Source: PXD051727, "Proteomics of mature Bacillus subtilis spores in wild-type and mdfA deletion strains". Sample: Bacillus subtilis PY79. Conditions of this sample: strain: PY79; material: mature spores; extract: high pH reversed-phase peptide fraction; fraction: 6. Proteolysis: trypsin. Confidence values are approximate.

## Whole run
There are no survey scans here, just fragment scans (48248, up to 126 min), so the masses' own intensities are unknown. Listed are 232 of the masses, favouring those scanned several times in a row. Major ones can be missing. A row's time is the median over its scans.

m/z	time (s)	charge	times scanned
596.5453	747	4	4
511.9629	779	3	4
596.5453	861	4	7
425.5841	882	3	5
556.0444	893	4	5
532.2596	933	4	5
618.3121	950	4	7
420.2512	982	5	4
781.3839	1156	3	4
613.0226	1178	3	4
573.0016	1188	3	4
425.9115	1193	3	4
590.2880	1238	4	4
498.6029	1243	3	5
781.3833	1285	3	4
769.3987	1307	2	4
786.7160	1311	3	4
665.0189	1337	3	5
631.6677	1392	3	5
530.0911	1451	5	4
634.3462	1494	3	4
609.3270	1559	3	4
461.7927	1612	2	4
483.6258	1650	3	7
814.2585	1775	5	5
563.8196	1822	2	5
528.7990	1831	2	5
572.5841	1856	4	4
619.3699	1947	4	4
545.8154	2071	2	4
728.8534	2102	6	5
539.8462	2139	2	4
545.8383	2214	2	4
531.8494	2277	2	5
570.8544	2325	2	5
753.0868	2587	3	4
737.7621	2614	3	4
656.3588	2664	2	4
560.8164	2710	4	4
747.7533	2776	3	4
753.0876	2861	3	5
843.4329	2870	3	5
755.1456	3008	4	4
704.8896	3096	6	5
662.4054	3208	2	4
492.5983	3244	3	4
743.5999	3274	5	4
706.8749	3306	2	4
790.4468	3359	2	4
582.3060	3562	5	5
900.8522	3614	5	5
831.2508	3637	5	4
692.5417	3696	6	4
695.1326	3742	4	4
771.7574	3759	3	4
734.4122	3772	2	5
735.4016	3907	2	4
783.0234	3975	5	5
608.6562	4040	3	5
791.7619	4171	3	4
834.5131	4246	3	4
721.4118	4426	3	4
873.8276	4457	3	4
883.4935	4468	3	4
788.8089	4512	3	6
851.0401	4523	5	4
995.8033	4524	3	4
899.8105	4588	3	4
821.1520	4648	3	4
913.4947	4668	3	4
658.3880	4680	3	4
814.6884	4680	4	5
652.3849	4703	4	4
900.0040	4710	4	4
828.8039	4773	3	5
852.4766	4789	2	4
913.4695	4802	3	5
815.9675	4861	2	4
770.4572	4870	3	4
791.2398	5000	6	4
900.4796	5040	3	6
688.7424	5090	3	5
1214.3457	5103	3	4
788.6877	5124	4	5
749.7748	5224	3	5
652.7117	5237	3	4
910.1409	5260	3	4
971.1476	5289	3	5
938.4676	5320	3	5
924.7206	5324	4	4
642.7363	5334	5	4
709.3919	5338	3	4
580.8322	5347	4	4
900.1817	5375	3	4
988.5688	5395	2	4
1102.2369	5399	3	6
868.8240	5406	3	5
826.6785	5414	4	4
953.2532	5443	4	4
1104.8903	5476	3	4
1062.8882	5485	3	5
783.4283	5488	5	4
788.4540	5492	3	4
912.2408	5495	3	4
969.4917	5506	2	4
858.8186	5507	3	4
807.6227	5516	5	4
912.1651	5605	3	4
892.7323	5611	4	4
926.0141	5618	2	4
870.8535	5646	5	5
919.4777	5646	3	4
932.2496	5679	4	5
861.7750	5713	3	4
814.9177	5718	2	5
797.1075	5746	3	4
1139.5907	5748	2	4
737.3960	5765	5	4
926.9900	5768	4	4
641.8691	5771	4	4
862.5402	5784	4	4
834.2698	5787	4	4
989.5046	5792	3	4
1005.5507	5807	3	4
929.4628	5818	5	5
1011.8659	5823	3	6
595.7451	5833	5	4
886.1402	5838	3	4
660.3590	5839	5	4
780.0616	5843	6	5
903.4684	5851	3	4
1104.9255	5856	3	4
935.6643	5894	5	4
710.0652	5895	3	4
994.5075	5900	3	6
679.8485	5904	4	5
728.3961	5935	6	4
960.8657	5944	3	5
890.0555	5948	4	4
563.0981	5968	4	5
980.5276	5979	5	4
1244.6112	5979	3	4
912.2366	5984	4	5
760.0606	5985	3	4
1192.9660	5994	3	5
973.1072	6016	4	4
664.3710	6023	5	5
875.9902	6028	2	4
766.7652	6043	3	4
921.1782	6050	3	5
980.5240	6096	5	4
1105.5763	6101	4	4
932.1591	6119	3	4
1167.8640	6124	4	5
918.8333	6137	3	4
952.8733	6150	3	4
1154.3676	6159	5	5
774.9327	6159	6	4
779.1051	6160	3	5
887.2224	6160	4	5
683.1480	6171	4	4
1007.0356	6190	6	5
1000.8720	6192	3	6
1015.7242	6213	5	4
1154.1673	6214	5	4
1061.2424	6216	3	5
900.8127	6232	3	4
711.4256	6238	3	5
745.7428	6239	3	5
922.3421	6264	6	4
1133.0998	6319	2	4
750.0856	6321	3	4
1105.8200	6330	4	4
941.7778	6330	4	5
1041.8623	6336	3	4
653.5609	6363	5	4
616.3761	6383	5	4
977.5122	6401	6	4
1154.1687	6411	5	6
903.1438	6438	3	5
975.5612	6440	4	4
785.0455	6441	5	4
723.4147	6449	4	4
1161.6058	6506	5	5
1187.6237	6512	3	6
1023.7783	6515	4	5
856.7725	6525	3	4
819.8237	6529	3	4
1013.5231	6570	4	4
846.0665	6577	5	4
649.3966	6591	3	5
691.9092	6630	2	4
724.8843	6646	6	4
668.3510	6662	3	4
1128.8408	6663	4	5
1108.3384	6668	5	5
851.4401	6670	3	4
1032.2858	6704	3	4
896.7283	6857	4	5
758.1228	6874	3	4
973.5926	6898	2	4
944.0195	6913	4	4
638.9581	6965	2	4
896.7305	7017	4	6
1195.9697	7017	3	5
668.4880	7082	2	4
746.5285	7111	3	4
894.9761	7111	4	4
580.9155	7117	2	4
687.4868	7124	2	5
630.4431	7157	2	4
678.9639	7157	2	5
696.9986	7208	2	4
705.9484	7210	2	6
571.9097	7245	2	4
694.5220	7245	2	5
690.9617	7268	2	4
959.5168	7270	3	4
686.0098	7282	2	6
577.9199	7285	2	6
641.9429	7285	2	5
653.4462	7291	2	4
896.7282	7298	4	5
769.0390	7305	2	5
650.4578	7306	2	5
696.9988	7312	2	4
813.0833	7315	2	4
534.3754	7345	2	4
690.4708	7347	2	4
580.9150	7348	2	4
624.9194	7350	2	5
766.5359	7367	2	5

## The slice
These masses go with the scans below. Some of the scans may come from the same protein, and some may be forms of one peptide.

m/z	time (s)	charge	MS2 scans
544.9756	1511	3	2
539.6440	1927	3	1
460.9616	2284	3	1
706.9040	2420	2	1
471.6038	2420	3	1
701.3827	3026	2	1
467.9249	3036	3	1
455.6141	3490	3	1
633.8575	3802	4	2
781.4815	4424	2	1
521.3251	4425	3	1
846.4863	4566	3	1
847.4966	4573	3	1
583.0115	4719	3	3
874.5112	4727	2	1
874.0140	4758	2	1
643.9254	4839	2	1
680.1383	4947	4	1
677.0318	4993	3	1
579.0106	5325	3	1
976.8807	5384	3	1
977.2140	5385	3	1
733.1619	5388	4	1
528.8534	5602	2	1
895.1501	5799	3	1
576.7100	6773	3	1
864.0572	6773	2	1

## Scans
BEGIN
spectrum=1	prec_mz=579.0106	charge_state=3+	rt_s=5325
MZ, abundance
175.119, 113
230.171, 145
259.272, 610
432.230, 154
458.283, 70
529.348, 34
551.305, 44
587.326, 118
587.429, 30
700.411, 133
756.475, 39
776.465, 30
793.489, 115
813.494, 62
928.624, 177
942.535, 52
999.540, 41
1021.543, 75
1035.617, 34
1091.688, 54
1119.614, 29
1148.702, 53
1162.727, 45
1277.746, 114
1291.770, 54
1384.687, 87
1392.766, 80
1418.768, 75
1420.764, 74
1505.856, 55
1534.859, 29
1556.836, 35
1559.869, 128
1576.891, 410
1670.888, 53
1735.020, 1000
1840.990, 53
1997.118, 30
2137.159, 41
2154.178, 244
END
Candidate: [TMT6plex]-LDELLENFK[TMT6plex]R
Confidence: high, 99%
Runners-up: nothing close
Protein: Acireductone dioxygenase (mtnD, O31669)
Peak annotations:
175.119	y1
230.171	cleaved tag
458.283	b2
587.326	b3
700.411	b4
776.465	y4-NH3
793.489	y4
813.494	b5
942.535	b6
1035.617	y6
1148.702	y7
1277.746	y8
1392.766	y9
1735.020	p

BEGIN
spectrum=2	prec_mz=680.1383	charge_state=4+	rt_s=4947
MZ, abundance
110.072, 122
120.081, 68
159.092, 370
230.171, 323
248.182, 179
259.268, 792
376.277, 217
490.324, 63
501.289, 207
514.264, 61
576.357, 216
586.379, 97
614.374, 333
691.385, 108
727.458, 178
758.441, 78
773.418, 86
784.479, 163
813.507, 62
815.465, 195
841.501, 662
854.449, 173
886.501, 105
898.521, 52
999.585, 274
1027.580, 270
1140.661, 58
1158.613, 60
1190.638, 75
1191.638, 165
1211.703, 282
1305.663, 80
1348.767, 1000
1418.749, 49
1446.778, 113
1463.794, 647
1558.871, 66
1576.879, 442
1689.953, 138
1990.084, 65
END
Candidate: unknown

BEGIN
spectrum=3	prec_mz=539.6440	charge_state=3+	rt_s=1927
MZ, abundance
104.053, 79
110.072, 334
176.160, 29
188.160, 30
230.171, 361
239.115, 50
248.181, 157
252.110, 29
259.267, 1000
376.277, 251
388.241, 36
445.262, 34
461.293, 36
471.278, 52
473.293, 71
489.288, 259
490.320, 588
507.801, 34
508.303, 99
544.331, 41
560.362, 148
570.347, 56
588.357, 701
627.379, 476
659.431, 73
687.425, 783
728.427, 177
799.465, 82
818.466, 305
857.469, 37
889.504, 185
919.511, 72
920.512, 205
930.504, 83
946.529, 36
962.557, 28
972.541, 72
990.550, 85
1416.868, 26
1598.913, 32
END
Candidate: [TMT6plex]-GTTVVMATHNK[TMT6plex]
Confidence: high, 99%
Runners-up: nothing close
Protein: Cell division ATP-binding protein FtsE (ftsE, O34814)
Peak annotations:
104.053	M immonium
110.072	H immonium
230.171	cleaved tag
239.115	internal-TH
252.110	internal-HN
376.277	y1
388.241	b2
461.293	a3
471.278	b3-H2O
473.293	y2-NH3
489.288	b3
490.320	y2
560.362	a4
570.347	b4-H2O
588.357	b4
627.379	y3
659.431	a5
687.425	b5
728.427	y4
799.465	y5
818.466	b6
889.504	b7
930.504	y6
962.557	a8
972.541	b8-H2O
990.550	b8

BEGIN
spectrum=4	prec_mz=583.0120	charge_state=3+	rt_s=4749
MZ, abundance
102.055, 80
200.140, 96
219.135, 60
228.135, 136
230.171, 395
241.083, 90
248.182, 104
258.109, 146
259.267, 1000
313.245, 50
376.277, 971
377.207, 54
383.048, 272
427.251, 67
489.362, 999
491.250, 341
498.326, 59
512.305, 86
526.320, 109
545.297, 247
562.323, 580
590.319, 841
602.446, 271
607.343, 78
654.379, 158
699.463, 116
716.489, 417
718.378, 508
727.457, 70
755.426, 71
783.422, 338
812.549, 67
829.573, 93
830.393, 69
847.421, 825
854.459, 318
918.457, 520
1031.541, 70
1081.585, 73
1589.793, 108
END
Candidate: [TMT6plex]-M[Oxidation]NVQEALNLLK[TMT6plex]
Confidence: high, 99%
Runners-up: nothing close
Protein: Zinc-specific metallo-regulatory protein (zur, P54479)
Peak annotations:
102.055	E immonium
200.140	internal-VQ-CO
228.135	internal-VQ
230.171	cleaved tag
258.109	internal-QE
376.277	y1
377.207	b1
427.251	b2-CH4SO
489.362	y2
491.250	b2
526.320	b3-CH4SO
562.323	a3
590.319	b3
602.446	y3
654.379	b4-CH4SO
699.463	y4-NH3
716.489	y4
718.378	b4
783.422	b5-CH4SO
812.549	y5-NH3
829.573	y5
830.393	b5-NH3
847.421	b5
854.459	b6-CH4SO
918.457	b6
1031.541	b7
1081.585	b8-CH4SO

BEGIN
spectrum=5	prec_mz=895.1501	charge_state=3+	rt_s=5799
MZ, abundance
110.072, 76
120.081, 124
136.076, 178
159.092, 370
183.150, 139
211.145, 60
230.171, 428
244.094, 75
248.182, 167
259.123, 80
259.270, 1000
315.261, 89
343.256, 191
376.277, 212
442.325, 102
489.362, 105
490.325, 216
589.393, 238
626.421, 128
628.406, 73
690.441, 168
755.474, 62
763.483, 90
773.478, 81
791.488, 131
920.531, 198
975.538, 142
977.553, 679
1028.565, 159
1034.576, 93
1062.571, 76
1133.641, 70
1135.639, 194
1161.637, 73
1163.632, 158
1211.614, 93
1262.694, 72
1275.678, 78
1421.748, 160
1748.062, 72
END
Candidate: [TMT6plex]-IFVTTEGWVPIYEK[TMT6plex]DSVNQ
Confidence: high, 99%
Runners-up: nothing close
Protein: Acireductone dioxygenase (mtnD, O31669)
Peak annotations:
120.081	F immonium
136.076	Y immonium
159.092	W immonium
183.150	internal-PI-CO
211.145	internal-PI
230.171	cleaved tag
244.094	y2-NH3
315.261	a1
343.256	b1
490.325	b2
589.393	b3
690.441	b4
773.478	b5-H2O
791.488	b5
920.531	b6
975.538	internal-PIYEK[TMT6plex]D
977.553	b7
1135.639	a8
1163.632	b8
1211.614	y8
1262.694	b9
1421.748	y10
Apparently also in the isolation window: [TMT6plex]-LVWLGDDYAALNTNEDGVVYFNIHHIK[TMT6plex]/4 at m/z 894.48, with y1 376.277, b2 442.325, y2 489.362, y3 626.421, b3 628.406, y4 763.483, b7 1028.565

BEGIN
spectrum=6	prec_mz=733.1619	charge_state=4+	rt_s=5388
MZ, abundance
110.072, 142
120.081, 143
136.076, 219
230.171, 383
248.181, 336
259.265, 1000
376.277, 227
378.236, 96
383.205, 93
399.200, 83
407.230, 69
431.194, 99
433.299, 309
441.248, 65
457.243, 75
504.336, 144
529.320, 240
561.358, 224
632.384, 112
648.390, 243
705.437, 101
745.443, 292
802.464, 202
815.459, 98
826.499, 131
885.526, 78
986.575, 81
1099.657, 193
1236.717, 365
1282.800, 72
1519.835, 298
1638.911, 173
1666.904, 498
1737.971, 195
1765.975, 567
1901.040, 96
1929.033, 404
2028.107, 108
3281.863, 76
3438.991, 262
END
Candidate: [TMT6plex]-ALN[Deamidated]GISVTIHPGEFVYVVGPSGAGK[TMT6plex] picked at isotope +1
Confidence: fairly high, 90%
Runners-up: nothing close
Protein: Cell division ATP-binding protein FtsE (ftsE, O34814)
Peak annotations:
110.072	H immonium
120.081	F immonium
136.076	Y immonium
230.171	cleaved tag
376.277	y1
431.194	internal-PGEF
433.299	y2
504.336	y3
529.320	b3
561.358	y4
648.390	y5
745.443	y6
802.464	y7
885.526	b7
986.575	b8
1099.657	b9
1236.717	b10
1519.835	b13
1638.911	a14
1666.904	b14
1737.971	a15
1765.975	b15
1901.040	a16
1929.033	b16
2028.107	b17

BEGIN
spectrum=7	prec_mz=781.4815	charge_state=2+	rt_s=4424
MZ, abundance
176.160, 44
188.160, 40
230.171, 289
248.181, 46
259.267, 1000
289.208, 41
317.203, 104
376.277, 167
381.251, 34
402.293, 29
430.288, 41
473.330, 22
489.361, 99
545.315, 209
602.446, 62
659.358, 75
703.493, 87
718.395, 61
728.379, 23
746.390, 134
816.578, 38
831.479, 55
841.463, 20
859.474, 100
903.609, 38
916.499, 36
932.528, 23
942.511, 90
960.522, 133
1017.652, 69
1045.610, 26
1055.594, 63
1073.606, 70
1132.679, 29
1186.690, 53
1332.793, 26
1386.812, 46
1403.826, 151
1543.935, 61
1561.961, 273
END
Candidate: [TMT6plex]-SLDNSLTLLK[TMT6plex]
Confidence: high, 99%
Runners-up: nothing close
Protein: Fatty-acid peroxygenase (cypC, O31440)
Peak annotations:
230.171	cleaved tag
289.208	a1
317.203	b1
376.277	y1
402.293	a2
430.288	b2
489.361	y2
545.315	b3
602.446	y3
659.358	b4
703.493	y4
718.395	a5
728.379	b5-H2O
746.390	b5
816.578	y5
831.479	a6
841.463	b6-H2O
859.474	b6
903.609	y6
932.528	a7
942.511	b7-H2O
960.522	b7
1017.652	y7
1045.610	a8
1055.594	b8-H2O
1073.606	b8
1132.679	y8
1186.690	b9
1561.961	p

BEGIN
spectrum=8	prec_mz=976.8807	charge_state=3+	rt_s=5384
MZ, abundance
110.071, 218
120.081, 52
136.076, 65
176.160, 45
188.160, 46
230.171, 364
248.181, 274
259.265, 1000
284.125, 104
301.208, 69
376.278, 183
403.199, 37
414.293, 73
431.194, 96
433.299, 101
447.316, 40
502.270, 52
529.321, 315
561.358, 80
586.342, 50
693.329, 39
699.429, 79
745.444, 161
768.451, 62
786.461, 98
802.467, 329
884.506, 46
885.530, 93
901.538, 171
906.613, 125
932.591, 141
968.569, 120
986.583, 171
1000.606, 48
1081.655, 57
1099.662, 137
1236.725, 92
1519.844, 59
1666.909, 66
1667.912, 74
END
Candidate: [TMT6plex]-ALN[Deamidated]GISVTIHPGEFVYVVGPSGAGK[TMT6plex]
Confidence: high, 99%
Runners-up: nothing close
Protein: Cell division ATP-binding protein FtsE (ftsE, O34814)
Peak annotations:
110.071	H immonium
120.081	F immonium
136.076	Y immonium
230.171	cleaved tag
284.125	internal-PGE
301.208	b1
376.278	y1
414.293	b2
431.194	internal-PGEF
433.299	y2
529.321	b3
561.358	y4
586.342	b4
693.329	internal-PGEFVY
699.429	b5
745.444	y6
768.451	b6-H2O
786.461	b6
802.467	y7
884.506	y8-NH3
885.530	b7
901.538	y8
968.569	b8-H2O
986.583	b8
1000.606	y9
1081.655	b9-H2O
1099.662	b9
1236.725	b10
1519.844	b13
1666.909	b14
1667.912	b14 iso1

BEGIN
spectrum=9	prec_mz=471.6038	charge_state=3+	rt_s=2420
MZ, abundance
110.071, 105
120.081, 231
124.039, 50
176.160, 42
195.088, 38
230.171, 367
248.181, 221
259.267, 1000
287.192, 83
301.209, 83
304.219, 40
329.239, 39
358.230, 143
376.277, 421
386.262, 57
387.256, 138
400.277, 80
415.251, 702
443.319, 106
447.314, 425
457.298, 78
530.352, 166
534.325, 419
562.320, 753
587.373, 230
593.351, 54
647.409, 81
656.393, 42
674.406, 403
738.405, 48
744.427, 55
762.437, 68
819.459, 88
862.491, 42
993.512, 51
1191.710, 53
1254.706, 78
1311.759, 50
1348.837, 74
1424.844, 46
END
Candidate: [TMT6plex]-GQFISGM[Oxidation]AK[TMT6plex]
Confidence: high, 99%
Runners-up: nothing close
Protein: tRNA (guanine-N(7)-)-methyltransferase (trmB, O34522)
Peak annotations:
120.081	F immonium
230.171	cleaved tag
287.192	b1
376.277	y1
387.256	a2
415.251	b2
447.314	y2
530.352	y3-CH4SO
534.325	a3
562.320	b3
587.373	y4-CH4SO
674.406	y5-CH4SO
738.405	y5
744.427	b5-H2O
762.437	b5
819.459	b6

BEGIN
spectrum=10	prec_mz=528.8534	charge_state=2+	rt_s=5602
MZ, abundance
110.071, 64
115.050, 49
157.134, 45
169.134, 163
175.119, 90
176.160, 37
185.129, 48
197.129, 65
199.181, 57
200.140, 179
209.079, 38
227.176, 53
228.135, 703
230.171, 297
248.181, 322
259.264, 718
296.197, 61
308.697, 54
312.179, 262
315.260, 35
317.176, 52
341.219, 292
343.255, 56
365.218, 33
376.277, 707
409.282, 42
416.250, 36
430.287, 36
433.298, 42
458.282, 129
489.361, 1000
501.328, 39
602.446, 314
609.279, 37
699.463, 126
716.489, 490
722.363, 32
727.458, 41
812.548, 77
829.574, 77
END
Candidate: NLLNILK[TMT6plex]
Confidence: low, 40%
Runners-up: NLNLILK[TMT6plex] (very low, 35%)
These differ by one swap of neighbours.
Peak annotations for the leading candidate:
199.181	internal-LL-CO
200.140	a2
227.176	internal-LL
228.135	b2
230.171	cleaved tag
341.219	b3
376.277	y1
489.361	y2
602.446	y3
699.463	y4-NH3
716.489	y4
812.548	y5-NH3
829.574	y5

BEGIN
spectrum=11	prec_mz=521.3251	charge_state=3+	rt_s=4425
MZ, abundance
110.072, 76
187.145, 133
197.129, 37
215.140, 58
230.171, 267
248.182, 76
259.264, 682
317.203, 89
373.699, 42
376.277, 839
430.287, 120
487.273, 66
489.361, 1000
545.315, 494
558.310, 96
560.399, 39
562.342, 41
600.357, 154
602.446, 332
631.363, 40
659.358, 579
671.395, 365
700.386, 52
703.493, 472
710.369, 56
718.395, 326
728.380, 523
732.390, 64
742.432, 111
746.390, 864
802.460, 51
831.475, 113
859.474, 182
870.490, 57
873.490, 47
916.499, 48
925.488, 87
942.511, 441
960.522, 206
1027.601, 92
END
Same neutral mass as scan 7, in a different charge state and at about the same time. Recurring here: that scan's b4, b5, b6, b7, y1, y2, y3 and y4.
Candidate: [TMT6plex]-SLDNSLTLLK[TMT6plex]
Confidence: high, 99%
Runners-up: nothing close
Protein: Fatty-acid peroxygenase (cypC, O31440)
Peak annotations:
187.145	internal-LT-CO
197.129	internal-LT-H2O
215.140	internal-LT
230.171	cleaved tag
317.203	b1
376.277	y1
430.287	b2
489.361	y2
545.315	b3
602.446	y3
631.363	a4
659.358	b4
703.493	y4
718.395	a5
728.380	b5-H2O
746.390	b5
831.475	a6
859.474	b6
942.511	b7-H2O
960.522	b7

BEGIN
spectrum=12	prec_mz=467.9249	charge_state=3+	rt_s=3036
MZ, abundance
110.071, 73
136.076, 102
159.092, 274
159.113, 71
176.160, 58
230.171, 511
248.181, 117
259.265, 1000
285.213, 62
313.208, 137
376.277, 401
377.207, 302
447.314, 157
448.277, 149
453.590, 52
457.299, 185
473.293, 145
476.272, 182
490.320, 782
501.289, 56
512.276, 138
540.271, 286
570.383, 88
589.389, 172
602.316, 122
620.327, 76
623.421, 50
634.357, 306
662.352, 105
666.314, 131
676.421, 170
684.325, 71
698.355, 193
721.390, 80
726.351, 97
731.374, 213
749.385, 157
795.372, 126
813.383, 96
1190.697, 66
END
Candidate: [TMT6plex]-M[Oxidation]YWSVNK[TMT6plex]
Confidence: high, 99%
Runners-up: nothing close
Protein: Teichoic acid poly(glycerol phosphate) polymerase (tagF, P13485)
Peak annotations:
136.076	Y immonium
159.092	W immonium
230.171	cleaved tag
376.277	y1
377.207	b1
473.293	y2-NH3
476.272	b2-CH4SO
490.320	y2
512.276	a2
540.271	b2
589.389	y3
662.352	b3-CH4SO
676.421	y4
698.355	a3
726.351	b3
749.385	b4-CH4SO
795.372	b4-H2O
813.383	b4

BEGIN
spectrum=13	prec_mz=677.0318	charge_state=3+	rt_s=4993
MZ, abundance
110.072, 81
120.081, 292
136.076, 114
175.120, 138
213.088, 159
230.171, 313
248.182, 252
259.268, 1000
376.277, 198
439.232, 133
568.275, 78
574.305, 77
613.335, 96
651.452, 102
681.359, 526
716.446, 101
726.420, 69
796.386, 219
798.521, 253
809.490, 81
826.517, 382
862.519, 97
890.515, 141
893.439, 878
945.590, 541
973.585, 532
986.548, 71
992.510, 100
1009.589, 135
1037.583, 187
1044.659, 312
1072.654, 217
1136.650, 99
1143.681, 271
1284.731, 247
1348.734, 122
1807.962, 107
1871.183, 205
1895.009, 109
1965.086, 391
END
Candidate: [TMT6plex]-RPM[Oxidation]LFFVPDIETYR
Confidence: fairly high, 95%
Runners-up: nothing close
Protein: Teichoic acid poly(glycerol phosphate) polymerase (tagF, P13485)
Peak annotations:
120.081	F immonium
136.076	Y immonium
175.120	y1
230.171	cleaved tag
439.232	y3
568.275	y4
613.335	b3-NH3
681.359	y5
726.420	b4-NH3
796.386	y6
826.517	b5-CH4SO
862.519	a5
890.515	b5
893.439	y7
973.585	b6-CH4SO
992.510	y8
1009.589	a6
1037.583	b6
1072.654	b7-CH4SO
1136.650	b7
1284.731	b9-CH4SO
1348.734	b9

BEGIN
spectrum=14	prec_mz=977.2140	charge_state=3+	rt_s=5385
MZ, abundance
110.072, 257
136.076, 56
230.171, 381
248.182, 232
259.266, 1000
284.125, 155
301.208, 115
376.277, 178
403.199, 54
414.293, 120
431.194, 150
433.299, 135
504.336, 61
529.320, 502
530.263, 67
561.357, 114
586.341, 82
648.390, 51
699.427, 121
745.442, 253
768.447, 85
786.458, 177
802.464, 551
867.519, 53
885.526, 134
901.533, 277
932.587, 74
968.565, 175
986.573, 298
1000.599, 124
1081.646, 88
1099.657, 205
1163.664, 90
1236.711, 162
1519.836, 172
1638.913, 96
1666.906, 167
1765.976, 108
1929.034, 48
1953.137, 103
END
Candidate: [TMT6plex]-ALN[Deamidated]GISVTIHPGEFVYVVGPSGAGK[TMT6plex] picked at isotope +1
Confidence: fairly high, 90%
Runners-up: nothing close
Protein: Cell division ATP-binding protein FtsE (ftsE, O34814)
Peak annotations:
110.072	H immonium
136.076	Y immonium
230.171	cleaved tag
284.125	internal-PGE
301.208	b1
376.277	y1
414.293	b2
431.194	internal-PGEF
433.299	y2
504.336	y3
529.320	b3
530.263	internal-PGEFV
561.357	y4
586.341	b4
648.390	y5
699.427	b5
745.442	y6
768.447	b6-H2O
786.458	b6
802.464	y7
867.519	b7-H2O
885.526	b7
901.533	y8
968.565	b8-H2O
986.573	b8
1000.599	y9
1081.646	b9-H2O
1099.657	b9
1163.664	y10
1236.711	b10
1519.836	b13
1638.913	a14
1666.906	b14
1765.976	b15
1929.034	b16

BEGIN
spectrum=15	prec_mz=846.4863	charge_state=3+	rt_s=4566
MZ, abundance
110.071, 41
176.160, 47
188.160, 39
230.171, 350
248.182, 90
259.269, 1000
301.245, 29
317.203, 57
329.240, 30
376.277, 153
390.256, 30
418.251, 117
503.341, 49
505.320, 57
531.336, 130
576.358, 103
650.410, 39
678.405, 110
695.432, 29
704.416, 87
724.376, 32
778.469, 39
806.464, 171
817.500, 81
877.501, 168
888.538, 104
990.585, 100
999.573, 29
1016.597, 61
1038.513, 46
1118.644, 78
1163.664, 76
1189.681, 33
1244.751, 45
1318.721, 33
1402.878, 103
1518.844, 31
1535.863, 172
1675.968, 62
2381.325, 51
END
Candidate: [TMT6plex]-VAC[Carbamidomethyl]YWAGVPLK[TMT6plex]ETEVK[TMT6plex]
Confidence: low, 60%
Runners-up: nothing close
Protein: Fatty-acid peroxygenase (cypC, O31440), if the peptide is right
Peak annotations:
230.171	cleaved tag
301.245	a1
329.240	b1
376.277	y1

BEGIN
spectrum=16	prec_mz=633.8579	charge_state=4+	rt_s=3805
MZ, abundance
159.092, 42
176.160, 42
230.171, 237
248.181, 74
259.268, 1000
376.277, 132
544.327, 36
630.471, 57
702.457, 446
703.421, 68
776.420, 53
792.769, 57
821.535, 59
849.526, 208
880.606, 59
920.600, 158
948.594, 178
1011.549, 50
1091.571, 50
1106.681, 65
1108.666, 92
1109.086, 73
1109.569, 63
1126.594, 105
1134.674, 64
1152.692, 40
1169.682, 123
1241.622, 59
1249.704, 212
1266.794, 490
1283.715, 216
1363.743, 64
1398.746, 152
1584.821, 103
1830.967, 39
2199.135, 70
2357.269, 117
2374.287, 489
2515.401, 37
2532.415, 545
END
Candidate: [TMT6plex]-K[TMT6plex]DFVWN[Deamidated]NC[Carbamidomethyl]EFK[TMT6plex]K[TMT6plex]
Confidence: fairly high, 95%
Runners-up: nothing close
Protein: Fatty-acid peroxygenase (cypC, O31440)
Peak annotations:
159.092	W immonium
230.171	cleaved tag
376.277	y1
702.457	b2
821.535	a3
849.526	b3
880.606	y3
920.600	a4
948.594	b4
1106.681	a5
1134.674	b5
1169.682	y5
1249.704	b6
1283.715	y6
1363.743	b7
1398.746	y7
1584.821	y8
1830.967	y10
2532.415	p

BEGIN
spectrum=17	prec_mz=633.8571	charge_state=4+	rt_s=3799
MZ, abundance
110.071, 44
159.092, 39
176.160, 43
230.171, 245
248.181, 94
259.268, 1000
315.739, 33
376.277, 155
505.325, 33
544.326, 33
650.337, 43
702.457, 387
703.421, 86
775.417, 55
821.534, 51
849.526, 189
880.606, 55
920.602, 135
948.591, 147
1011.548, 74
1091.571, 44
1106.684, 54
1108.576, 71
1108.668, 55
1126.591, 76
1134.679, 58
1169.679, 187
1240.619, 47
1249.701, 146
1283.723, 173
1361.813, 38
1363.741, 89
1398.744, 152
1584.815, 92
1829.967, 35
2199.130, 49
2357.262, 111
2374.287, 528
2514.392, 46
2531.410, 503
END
The same precursor as scan 16 and at about the same time. Recurring here: scan 16's b6, b7, y1, y3, y5, y6, y7 and y8.
Candidate: [TMT6plex]-K[TMT6plex]DFVWN[Deamidated]NC[Carbamidomethyl]EFK[TMT6plex]K[TMT6plex]
Confidence: fairly high, 95%
Runners-up: nothing close
Protein: Fatty-acid peroxygenase (cypC, O31440)
Peak annotations:
159.092	W immonium
230.171	cleaved tag
376.277	y1
505.325	y4++
702.457	b2
821.534	a3
849.526	b3
880.606	y3
920.602	a4
948.591	b4
1106.684	a5
1134.679	b5
1169.679	y5
1249.701	b6
1283.723	y6
1363.741	b7
1398.744	y7
1584.815	y8

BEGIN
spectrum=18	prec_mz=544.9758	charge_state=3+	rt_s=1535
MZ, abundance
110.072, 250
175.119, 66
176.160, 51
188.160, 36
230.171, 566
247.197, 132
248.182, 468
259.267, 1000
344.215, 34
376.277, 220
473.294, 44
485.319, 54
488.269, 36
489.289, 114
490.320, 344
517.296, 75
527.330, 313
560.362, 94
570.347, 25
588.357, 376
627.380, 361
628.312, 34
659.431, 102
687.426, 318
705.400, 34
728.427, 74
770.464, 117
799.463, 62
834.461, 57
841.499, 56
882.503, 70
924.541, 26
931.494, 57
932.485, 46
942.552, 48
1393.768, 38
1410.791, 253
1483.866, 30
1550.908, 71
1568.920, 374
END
Against scan 3, this peptide measures about 16.00 Da heavier. The peaks in common include that scan's b3, b4, b5, y1, y2, y3, y4 and y5. Shifted by that mass: scan 3's b6 to 834.461.
Candidate: [TMT6plex]-GTTVVM[Oxidation]ATHNK[TMT6plex]
Confidence: high, 99%
Runners-up: nothing close
Protein: Cell division ATP-binding protein FtsE (ftsE, O34814)
Peak annotations:
110.072	H immonium
230.171	cleaved tag
376.277	y1
473.294	y2-NH3
489.289	b3
490.320	y2
560.362	a4
570.347	b4-H2O
588.357	b4
627.380	y3
659.431	a5
687.426	b5
728.427	y4
770.464	b6-CH4SO
799.463	y5
834.461	b6
841.499	b7-CH4SO
882.503	y6-CH4SO
942.552	b8-CH4SO

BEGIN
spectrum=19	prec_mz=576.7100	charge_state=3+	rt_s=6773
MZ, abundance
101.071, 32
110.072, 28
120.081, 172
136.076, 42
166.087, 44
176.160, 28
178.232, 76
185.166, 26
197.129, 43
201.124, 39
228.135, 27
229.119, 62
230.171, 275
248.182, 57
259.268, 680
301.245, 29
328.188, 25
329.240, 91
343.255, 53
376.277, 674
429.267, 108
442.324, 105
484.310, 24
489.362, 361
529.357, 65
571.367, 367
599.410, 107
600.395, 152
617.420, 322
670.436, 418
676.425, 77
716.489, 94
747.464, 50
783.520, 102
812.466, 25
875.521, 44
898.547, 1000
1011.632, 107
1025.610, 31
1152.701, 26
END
Candidate: [TMT6plex]-VLEVLDLVQLK[TMT6plex] picked at isotope +1
Confidence: high, 99%
Runners-up: nothing close
Protein: Cell division ATP-binding protein FtsE (ftsE, O34814)
Peak annotations:
101.071	Q immonium
201.124	internal-EV-CO
228.135	internal-VQ
229.119	internal-EV
230.171	cleaved tag
301.245	a1
328.188	internal-VLD
329.240	b1
376.277	y1
429.267	y9+++
442.324	b2
489.362	y2
571.367	b3
599.410	y3-H2O
600.395	y3-NH3
617.420	y3
670.436	b4
716.489	y4
783.520	b5
898.547	b6
1011.632	b7

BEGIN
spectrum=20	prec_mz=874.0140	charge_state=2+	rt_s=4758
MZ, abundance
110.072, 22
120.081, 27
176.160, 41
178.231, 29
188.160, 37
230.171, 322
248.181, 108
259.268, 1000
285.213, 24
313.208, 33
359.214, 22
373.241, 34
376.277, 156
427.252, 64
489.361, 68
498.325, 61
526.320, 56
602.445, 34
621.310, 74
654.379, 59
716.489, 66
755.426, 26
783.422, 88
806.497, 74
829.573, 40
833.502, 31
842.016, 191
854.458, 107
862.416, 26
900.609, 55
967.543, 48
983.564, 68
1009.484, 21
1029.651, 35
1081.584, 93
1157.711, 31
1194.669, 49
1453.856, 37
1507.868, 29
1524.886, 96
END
The same neutral mass as scan 4, in a different charge state and at about the same time. Recurring here: that scan's y1, y2, y3, y4 and y5.
Candidate: [TMT6plex]-M[Oxidation]NVQEALNLLK[TMT6plex]
Confidence: fairly high, 90%
Runners-up: nothing close
Protein: Zinc-specific metallo-regulatory protein (zur, P54479)
Peak annotations:
230.171	cleaved tag
376.277	y1
427.252	b2-CH4SO
489.361	y2
526.320	b3-CH4SO
602.445	y3
654.379	b4-CH4SO
716.489	y4
783.422	b5-CH4SO
829.573	y5
842.016	p-CH4SO++
854.458	b6-CH4SO
900.609	y6
967.543	b7-CH4SO
1029.651	y7
1081.584	b8-CH4SO
1157.711	y8
1194.669	b9-CH4SO
Apparently also in the isolation window: [TMT6plex]-EFDSPGFITGK[TMT6plex]PLVLGGSQGR/3 at m/z 874.16, with b3 621.310, b6 862.416, y10 983.564, b7 1009.484

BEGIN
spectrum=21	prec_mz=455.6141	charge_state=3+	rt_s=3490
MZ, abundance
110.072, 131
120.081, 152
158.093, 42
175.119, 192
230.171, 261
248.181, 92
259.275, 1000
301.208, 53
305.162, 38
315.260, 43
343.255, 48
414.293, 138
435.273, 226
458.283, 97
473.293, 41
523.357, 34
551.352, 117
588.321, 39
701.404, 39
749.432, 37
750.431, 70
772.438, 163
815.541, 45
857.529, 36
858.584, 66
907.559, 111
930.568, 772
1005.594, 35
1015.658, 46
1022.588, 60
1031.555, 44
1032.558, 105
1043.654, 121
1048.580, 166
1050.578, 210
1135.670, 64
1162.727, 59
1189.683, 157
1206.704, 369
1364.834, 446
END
Candidate: [TMT6plex]-LDK[TMT6plex]DLFR
Confidence: high, 99%
Runners-up: nothing close
Protein: Phosphoribosylaminoimidazole-succinocarboxamide synthase (purC, P12046)
Peak annotations:
120.081	F immonium
158.093	y1-NH3
175.119	y1
230.171	cleaved tag
305.162	y2-NH3
315.260	a1
343.255	b1
435.273	y3
458.283	b2
588.321	internal-DK[TMT6plex]D
701.404	internal-DK[TMT6plex]DL
815.541	b3
907.559	y5
930.568	b4
1015.658	a5
1022.588	y6
1043.654	b5
1364.834	p

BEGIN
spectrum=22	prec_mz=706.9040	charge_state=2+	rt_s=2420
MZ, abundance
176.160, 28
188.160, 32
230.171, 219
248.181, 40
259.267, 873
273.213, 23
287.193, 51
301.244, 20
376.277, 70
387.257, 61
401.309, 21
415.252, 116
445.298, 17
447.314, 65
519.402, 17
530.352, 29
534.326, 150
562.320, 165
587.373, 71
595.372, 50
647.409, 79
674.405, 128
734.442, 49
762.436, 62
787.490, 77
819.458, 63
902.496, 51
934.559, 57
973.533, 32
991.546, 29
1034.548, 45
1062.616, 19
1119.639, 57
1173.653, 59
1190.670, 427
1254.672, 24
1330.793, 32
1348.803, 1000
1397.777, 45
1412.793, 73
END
The same neutral mass as scan 9, at another charge and at about the same time. Recurring here: scan 9's b1, b2, b3, b5, b6, y1 and y2.
Candidate: [TMT6plex]-GQFISGM[Oxidation]AK[TMT6plex]
Confidence: high, 99%
Runners-up: nothing close
Protein: tRNA (guanine-N(7)-)-methyltransferase (trmB, O34522)
Peak annotations:
230.171	cleaved tag
287.193	b1
376.277	y1
387.257	a2
415.252	b2
447.314	y2
530.352	y3-CH4SO
534.326	a3
562.320	b3
587.373	y4-CH4SO
674.405	y5-CH4SO
734.442	a5
762.436	b5
787.490	y6-CH4SO
819.458	b6
902.496	b7-CH4SO
934.559	y7-CH4SO
973.533	b8-CH4SO
1062.616	y8-CH4SO
1412.793	p

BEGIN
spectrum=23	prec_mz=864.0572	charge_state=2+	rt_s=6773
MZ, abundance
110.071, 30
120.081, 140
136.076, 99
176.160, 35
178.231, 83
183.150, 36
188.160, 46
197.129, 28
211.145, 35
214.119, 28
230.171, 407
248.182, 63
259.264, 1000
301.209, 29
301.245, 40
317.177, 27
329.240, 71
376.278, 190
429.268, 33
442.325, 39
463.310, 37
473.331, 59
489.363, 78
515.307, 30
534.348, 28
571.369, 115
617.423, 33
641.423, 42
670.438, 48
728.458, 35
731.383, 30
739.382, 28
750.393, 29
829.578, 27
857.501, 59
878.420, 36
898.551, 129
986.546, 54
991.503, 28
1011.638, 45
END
Candidate: [TMT6plex]-VLEVLDLVQLK[TMT6plex]
Confidence: high, 99%
Runners-up: nothing close
Protein: Cell division ATP-binding protein FtsE (ftsE, O34814)
Peak annotations:
230.171	cleaved tag
301.245	a1
329.240	b1
376.278	y1
442.325	b2
489.363	y2
571.369	b3
617.423	y3
670.438	b4
829.578	y5
898.551	b6
1011.638	b7

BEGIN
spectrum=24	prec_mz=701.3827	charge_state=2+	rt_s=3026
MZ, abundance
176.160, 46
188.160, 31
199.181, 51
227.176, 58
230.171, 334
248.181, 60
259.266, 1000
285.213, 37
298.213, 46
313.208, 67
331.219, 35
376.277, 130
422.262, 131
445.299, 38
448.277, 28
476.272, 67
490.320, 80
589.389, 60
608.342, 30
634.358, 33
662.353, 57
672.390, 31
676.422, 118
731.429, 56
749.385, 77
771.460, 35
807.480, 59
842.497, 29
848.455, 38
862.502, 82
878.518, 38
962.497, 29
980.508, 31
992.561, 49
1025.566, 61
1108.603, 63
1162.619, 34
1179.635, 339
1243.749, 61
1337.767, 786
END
Same neutral mass as scan 12, at another charge and at about the same time. The peaks in common include that scan's y1, y2, y3 and y4.
Candidate: [TMT6plex]-M[Oxidation]YWSVNK[TMT6plex]
Confidence: fairly high, 90%
Runners-up: nothing close
Protein: Teichoic acid poly(glycerol phosphate) polymerase (tagF, P13485)
Peak annotations:
230.171	cleaved tag
376.277	y1
476.272	b2-CH4SO
490.320	y2
589.389	y3
662.353	b3-CH4SO
676.422	y4
749.385	b4-CH4SO
848.455	b5-CH4SO
862.502	y5
962.497	b6-CH4SO
1025.566	y6

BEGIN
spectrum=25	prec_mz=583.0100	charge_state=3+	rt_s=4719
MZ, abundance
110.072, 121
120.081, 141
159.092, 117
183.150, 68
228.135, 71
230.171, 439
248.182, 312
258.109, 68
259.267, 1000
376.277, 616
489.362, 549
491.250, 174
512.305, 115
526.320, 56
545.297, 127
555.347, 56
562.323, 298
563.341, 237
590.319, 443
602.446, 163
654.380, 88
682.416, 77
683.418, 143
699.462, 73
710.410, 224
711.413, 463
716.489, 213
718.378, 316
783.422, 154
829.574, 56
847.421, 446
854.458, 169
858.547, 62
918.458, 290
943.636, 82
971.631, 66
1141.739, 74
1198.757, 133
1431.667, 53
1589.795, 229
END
Same neutral mass as scan 20, in a different charge state. Recurring here: scan 20's y1, y2, y3, y4 and y5.
Candidate: [TMT6plex]-M[Oxidation]NVQEALNLLK[TMT6plex]
Confidence: high, 99%
Runners-up: nothing close
Protein: Zinc-specific metallo-regulatory protein (zur, P54479)
Peak annotations:
228.135	internal-VQ
230.171	cleaved tag
258.109	internal-QE
376.277	y1
489.362	y2
491.250	b2
526.320	b3-CH4SO
562.323	a3
590.319	b3
602.446	y3
654.380	b4-CH4SO
699.462	y4-NH3
716.489	y4
718.378	b4
783.422	b5-CH4SO
829.574	y5
847.421	b5
854.458	b6-CH4SO
918.458	b6

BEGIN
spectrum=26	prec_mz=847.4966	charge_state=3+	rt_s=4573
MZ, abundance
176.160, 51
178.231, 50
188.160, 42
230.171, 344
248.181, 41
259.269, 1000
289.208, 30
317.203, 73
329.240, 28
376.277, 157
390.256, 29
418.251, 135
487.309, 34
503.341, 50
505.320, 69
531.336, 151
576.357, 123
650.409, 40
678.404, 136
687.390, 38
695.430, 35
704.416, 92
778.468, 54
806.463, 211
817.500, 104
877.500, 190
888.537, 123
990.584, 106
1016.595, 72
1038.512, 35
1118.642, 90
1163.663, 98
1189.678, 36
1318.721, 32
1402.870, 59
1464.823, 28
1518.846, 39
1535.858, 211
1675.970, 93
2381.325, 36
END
Candidate: [TMT6plex]-VAC[Carbamidomethyl]YWAGVPLK[TMT6plex]ETEVK[TMT6plex] picked at isotope +3
Confidence: very low, 35%
Runners-up: [TMT6plex]-LVEDMLAPLIERIEALEK[TMT6plex] (very low, 10%)
The fragments do not clearly separate these candidates.
Protein: Fatty-acid peroxygenase (cypC, O31440), if the peptide is right
Peak annotations for the leading candidate:
230.171	cleaved tag
329.240	b1
376.277	y1

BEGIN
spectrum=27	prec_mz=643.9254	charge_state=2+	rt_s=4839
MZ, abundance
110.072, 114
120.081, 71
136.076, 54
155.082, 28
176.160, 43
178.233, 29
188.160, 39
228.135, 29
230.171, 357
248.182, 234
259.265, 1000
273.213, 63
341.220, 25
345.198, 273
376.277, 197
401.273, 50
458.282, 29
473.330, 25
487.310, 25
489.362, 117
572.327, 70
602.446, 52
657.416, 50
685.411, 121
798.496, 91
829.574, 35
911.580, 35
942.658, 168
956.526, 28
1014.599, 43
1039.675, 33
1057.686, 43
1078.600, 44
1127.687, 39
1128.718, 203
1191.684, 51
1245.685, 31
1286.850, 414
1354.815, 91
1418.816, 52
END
Candidate: [TMT6plex]-N[Deamidated]LNLILK[TMT6plex]
Confidence: high, 99%
Runners-up: nothing close
Protein: Teichoic acid poly(glycerol phosphate) polymerase (tagF, P13485)
Peak annotations:
230.171	cleaved tag
341.220	internal-LNL
345.198	b1
376.277	y1
458.282	b2
489.362	y2
572.327	b3
602.446	y3
657.416	a4
685.411	b4
798.496	b5
829.574	y5
911.580	b6
942.658	y6
1286.850	p

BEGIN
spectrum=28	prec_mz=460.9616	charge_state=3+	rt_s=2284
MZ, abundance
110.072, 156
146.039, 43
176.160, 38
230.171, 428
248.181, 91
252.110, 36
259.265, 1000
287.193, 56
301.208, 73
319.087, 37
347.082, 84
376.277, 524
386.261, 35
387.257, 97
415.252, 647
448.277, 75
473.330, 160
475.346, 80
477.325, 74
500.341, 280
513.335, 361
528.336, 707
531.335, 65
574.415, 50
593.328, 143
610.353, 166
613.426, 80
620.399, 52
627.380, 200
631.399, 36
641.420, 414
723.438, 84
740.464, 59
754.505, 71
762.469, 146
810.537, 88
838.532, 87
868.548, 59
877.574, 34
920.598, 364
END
Candidate: [TMT6plex]-GQILINHK[TMT6plex]
Confidence: high, 99%
Runners-up: nothing close
Protein: Cell division ATP-binding protein FtsE (ftsE, O34814)
Peak annotations:
110.072	H immonium
230.171	cleaved tag
252.110	internal-NH
287.193	b1
376.277	y1
387.257	a2
415.252	b2
500.341	a3
513.335	y2
528.336	b3
610.353	y3-NH3
613.426	a4
627.380	y3
641.420	b4
723.438	y4-NH3
740.464	y4
754.505	b5
868.548	b6

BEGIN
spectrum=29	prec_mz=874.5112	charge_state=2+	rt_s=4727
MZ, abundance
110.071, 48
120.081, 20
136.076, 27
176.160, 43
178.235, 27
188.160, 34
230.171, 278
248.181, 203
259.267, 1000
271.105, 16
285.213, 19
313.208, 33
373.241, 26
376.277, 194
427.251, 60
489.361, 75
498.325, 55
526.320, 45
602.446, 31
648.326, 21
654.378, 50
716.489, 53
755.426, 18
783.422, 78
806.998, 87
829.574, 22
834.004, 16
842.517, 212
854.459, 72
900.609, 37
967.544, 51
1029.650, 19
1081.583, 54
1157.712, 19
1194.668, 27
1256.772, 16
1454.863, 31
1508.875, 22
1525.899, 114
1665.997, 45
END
Candidate: [TMT6plex]-M[Oxidation]NVQEALNLLK[TMT6plex] picked at isotope +1
Confidence: fairly high, 85%
Runners-up: [TMT6plex]-M[Oxidation]N[Deamidated]VQEALNLLK[TMT6plex] (very low, 5%)
Either deamidation, or the instrument picked a heavier isotope.
Protein: Zinc-specific metallo-regulatory protein (zur, P54479)
Peak annotations for the leading candidate:
230.171	cleaved tag
376.277	y1
427.251	b2-CH4SO
489.361	y2
526.320	b3-CH4SO
602.446	y3
654.378	b4-CH4SO
716.489	y4
783.422	b5-CH4SO
829.574	y5
854.459	b6-CH4SO
900.609	y6
967.544	b7-CH4SO
1029.650	y7
1081.583	b8-CH4SO
1157.712	y8
1194.668	b9-CH4SO
1256.772	y9

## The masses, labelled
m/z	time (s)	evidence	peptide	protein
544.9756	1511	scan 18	[TMT6plex]-GTTVVM[Oxidation]ATHNK[TMT6plex]	ftsE
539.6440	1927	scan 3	[TMT6plex]-GTTVVMATHNK[TMT6plex]	ftsE
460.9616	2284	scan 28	[TMT6plex]-GQILINHK[TMT6plex]	ftsE
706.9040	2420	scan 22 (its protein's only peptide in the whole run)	[TMT6plex]-GQFISGM[Oxidation]AK[TMT6plex]	trmB (rests on one peptide)
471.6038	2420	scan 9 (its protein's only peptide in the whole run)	[TMT6plex]-GQFISGM[Oxidation]AK[TMT6plex]	trmB (rests on one peptide)
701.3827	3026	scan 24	[TMT6plex]-M[Oxidation]YWSVNK[TMT6plex]	tagF
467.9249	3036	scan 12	[TMT6plex]-M[Oxidation]YWSVNK[TMT6plex]	tagF
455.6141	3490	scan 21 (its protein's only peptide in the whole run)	[TMT6plex]-LDK[TMT6plex]DLFR	purC (rests on one peptide)
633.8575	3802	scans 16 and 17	[TMT6plex]-K[TMT6plex]DFVWN[Deamidated]NC[Carbamidomethyl]EFK[TMT6plex]K[TMT6plex]	cypC
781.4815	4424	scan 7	[TMT6plex]-SLDNSLTLLK[TMT6plex]	cypC
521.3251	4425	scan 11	[TMT6plex]-SLDNSLTLLK[TMT6plex]	cypC
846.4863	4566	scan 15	[TMT6plex]-VAC[Carbamidomethyl]YWAGVPLK[TMT6plex]ETEVK[TMT6plex] (uncertain)	cypC, if the peptide is right
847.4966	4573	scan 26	[TMT6plex]-VAC[Carbamidomethyl]YWAGVPLK[TMT6plex]ETEVK[TMT6plex] picked at isotope +3 (only a guess)	cypC, if the peptide is right
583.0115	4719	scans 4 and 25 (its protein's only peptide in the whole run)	[TMT6plex]-M[Oxidation]NVQEALNLLK[TMT6plex]	zur (rests on one peptide)
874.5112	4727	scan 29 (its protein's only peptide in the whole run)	[TMT6plex]-M[Oxidation]NVQEALNLLK[TMT6plex] picked at isotope +1	zur (rests on one peptide)
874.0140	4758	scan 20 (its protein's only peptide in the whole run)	[TMT6plex]-M[Oxidation]NVQEALNLLK[TMT6plex]	zur (rests on one peptide)
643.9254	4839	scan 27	[TMT6plex]-N[Deamidated]LNLILK[TMT6plex]	tagF
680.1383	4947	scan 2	unknown	-
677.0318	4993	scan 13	[TMT6plex]-RPM[Oxidation]LFFVPDIETYR	tagF
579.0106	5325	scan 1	[TMT6plex]-LDELLENFK[TMT6plex]R	mtnD
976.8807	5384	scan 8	[TMT6plex]-ALN[Deamidated]GISVTIHPGEFVYVVGPSGAGK[TMT6plex]	ftsE
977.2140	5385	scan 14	[TMT6plex]-ALN[Deamidated]GISVTIHPGEFVYVVGPSGAGK[TMT6plex] picked at isotope +1	ftsE
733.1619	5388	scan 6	[TMT6plex]-ALN[Deamidated]GISVTIHPGEFVYVVGPSGAGK[TMT6plex] picked at isotope +1	ftsE
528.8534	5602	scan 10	NLLNILK[TMT6plex] (only a guess)	-
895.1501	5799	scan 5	[TMT6plex]-IFVTTEGWVPIYEK[TMT6plex]DSVNQ	mtnD
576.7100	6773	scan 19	[TMT6plex]-VLEVLDLVQLK[TMT6plex] picked at isotope +1	ftsE
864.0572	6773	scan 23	[TMT6plex]-VLEVLDLVQLK[TMT6plex]	ftsE

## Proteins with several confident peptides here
- Scans 1 and 5: 2 peptides of Acireductone dioxygenase (mtnD, O31669). These scans cover residues 89-98 and 160-178 of its 178 residues.
- Scans 3, 6, 8, 14, 18, 19, 23 and 28: 4 peptides of Cell division ATP-binding protein FtsE (ftsE, O34814). These scans cover residues 17-41, 57-64, 118-128 and 187-197 of its 228 residues.
- Scans 7, 11, 16 and 17: 2 peptides of Fatty-acid peroxygenase (cypC, O31440). These scans cover residues 10-19 and 299-310 of its 417 residues. Scans 15 and 26 may belong here too.
- Scans 12, 13, 24 and 27: 3 peptides of Teichoic acid poly(glycerol phosphate) polymerase (tagF, P13485). These scans cover residues 203-209, 414-420 and 663-676 of its 746 residues.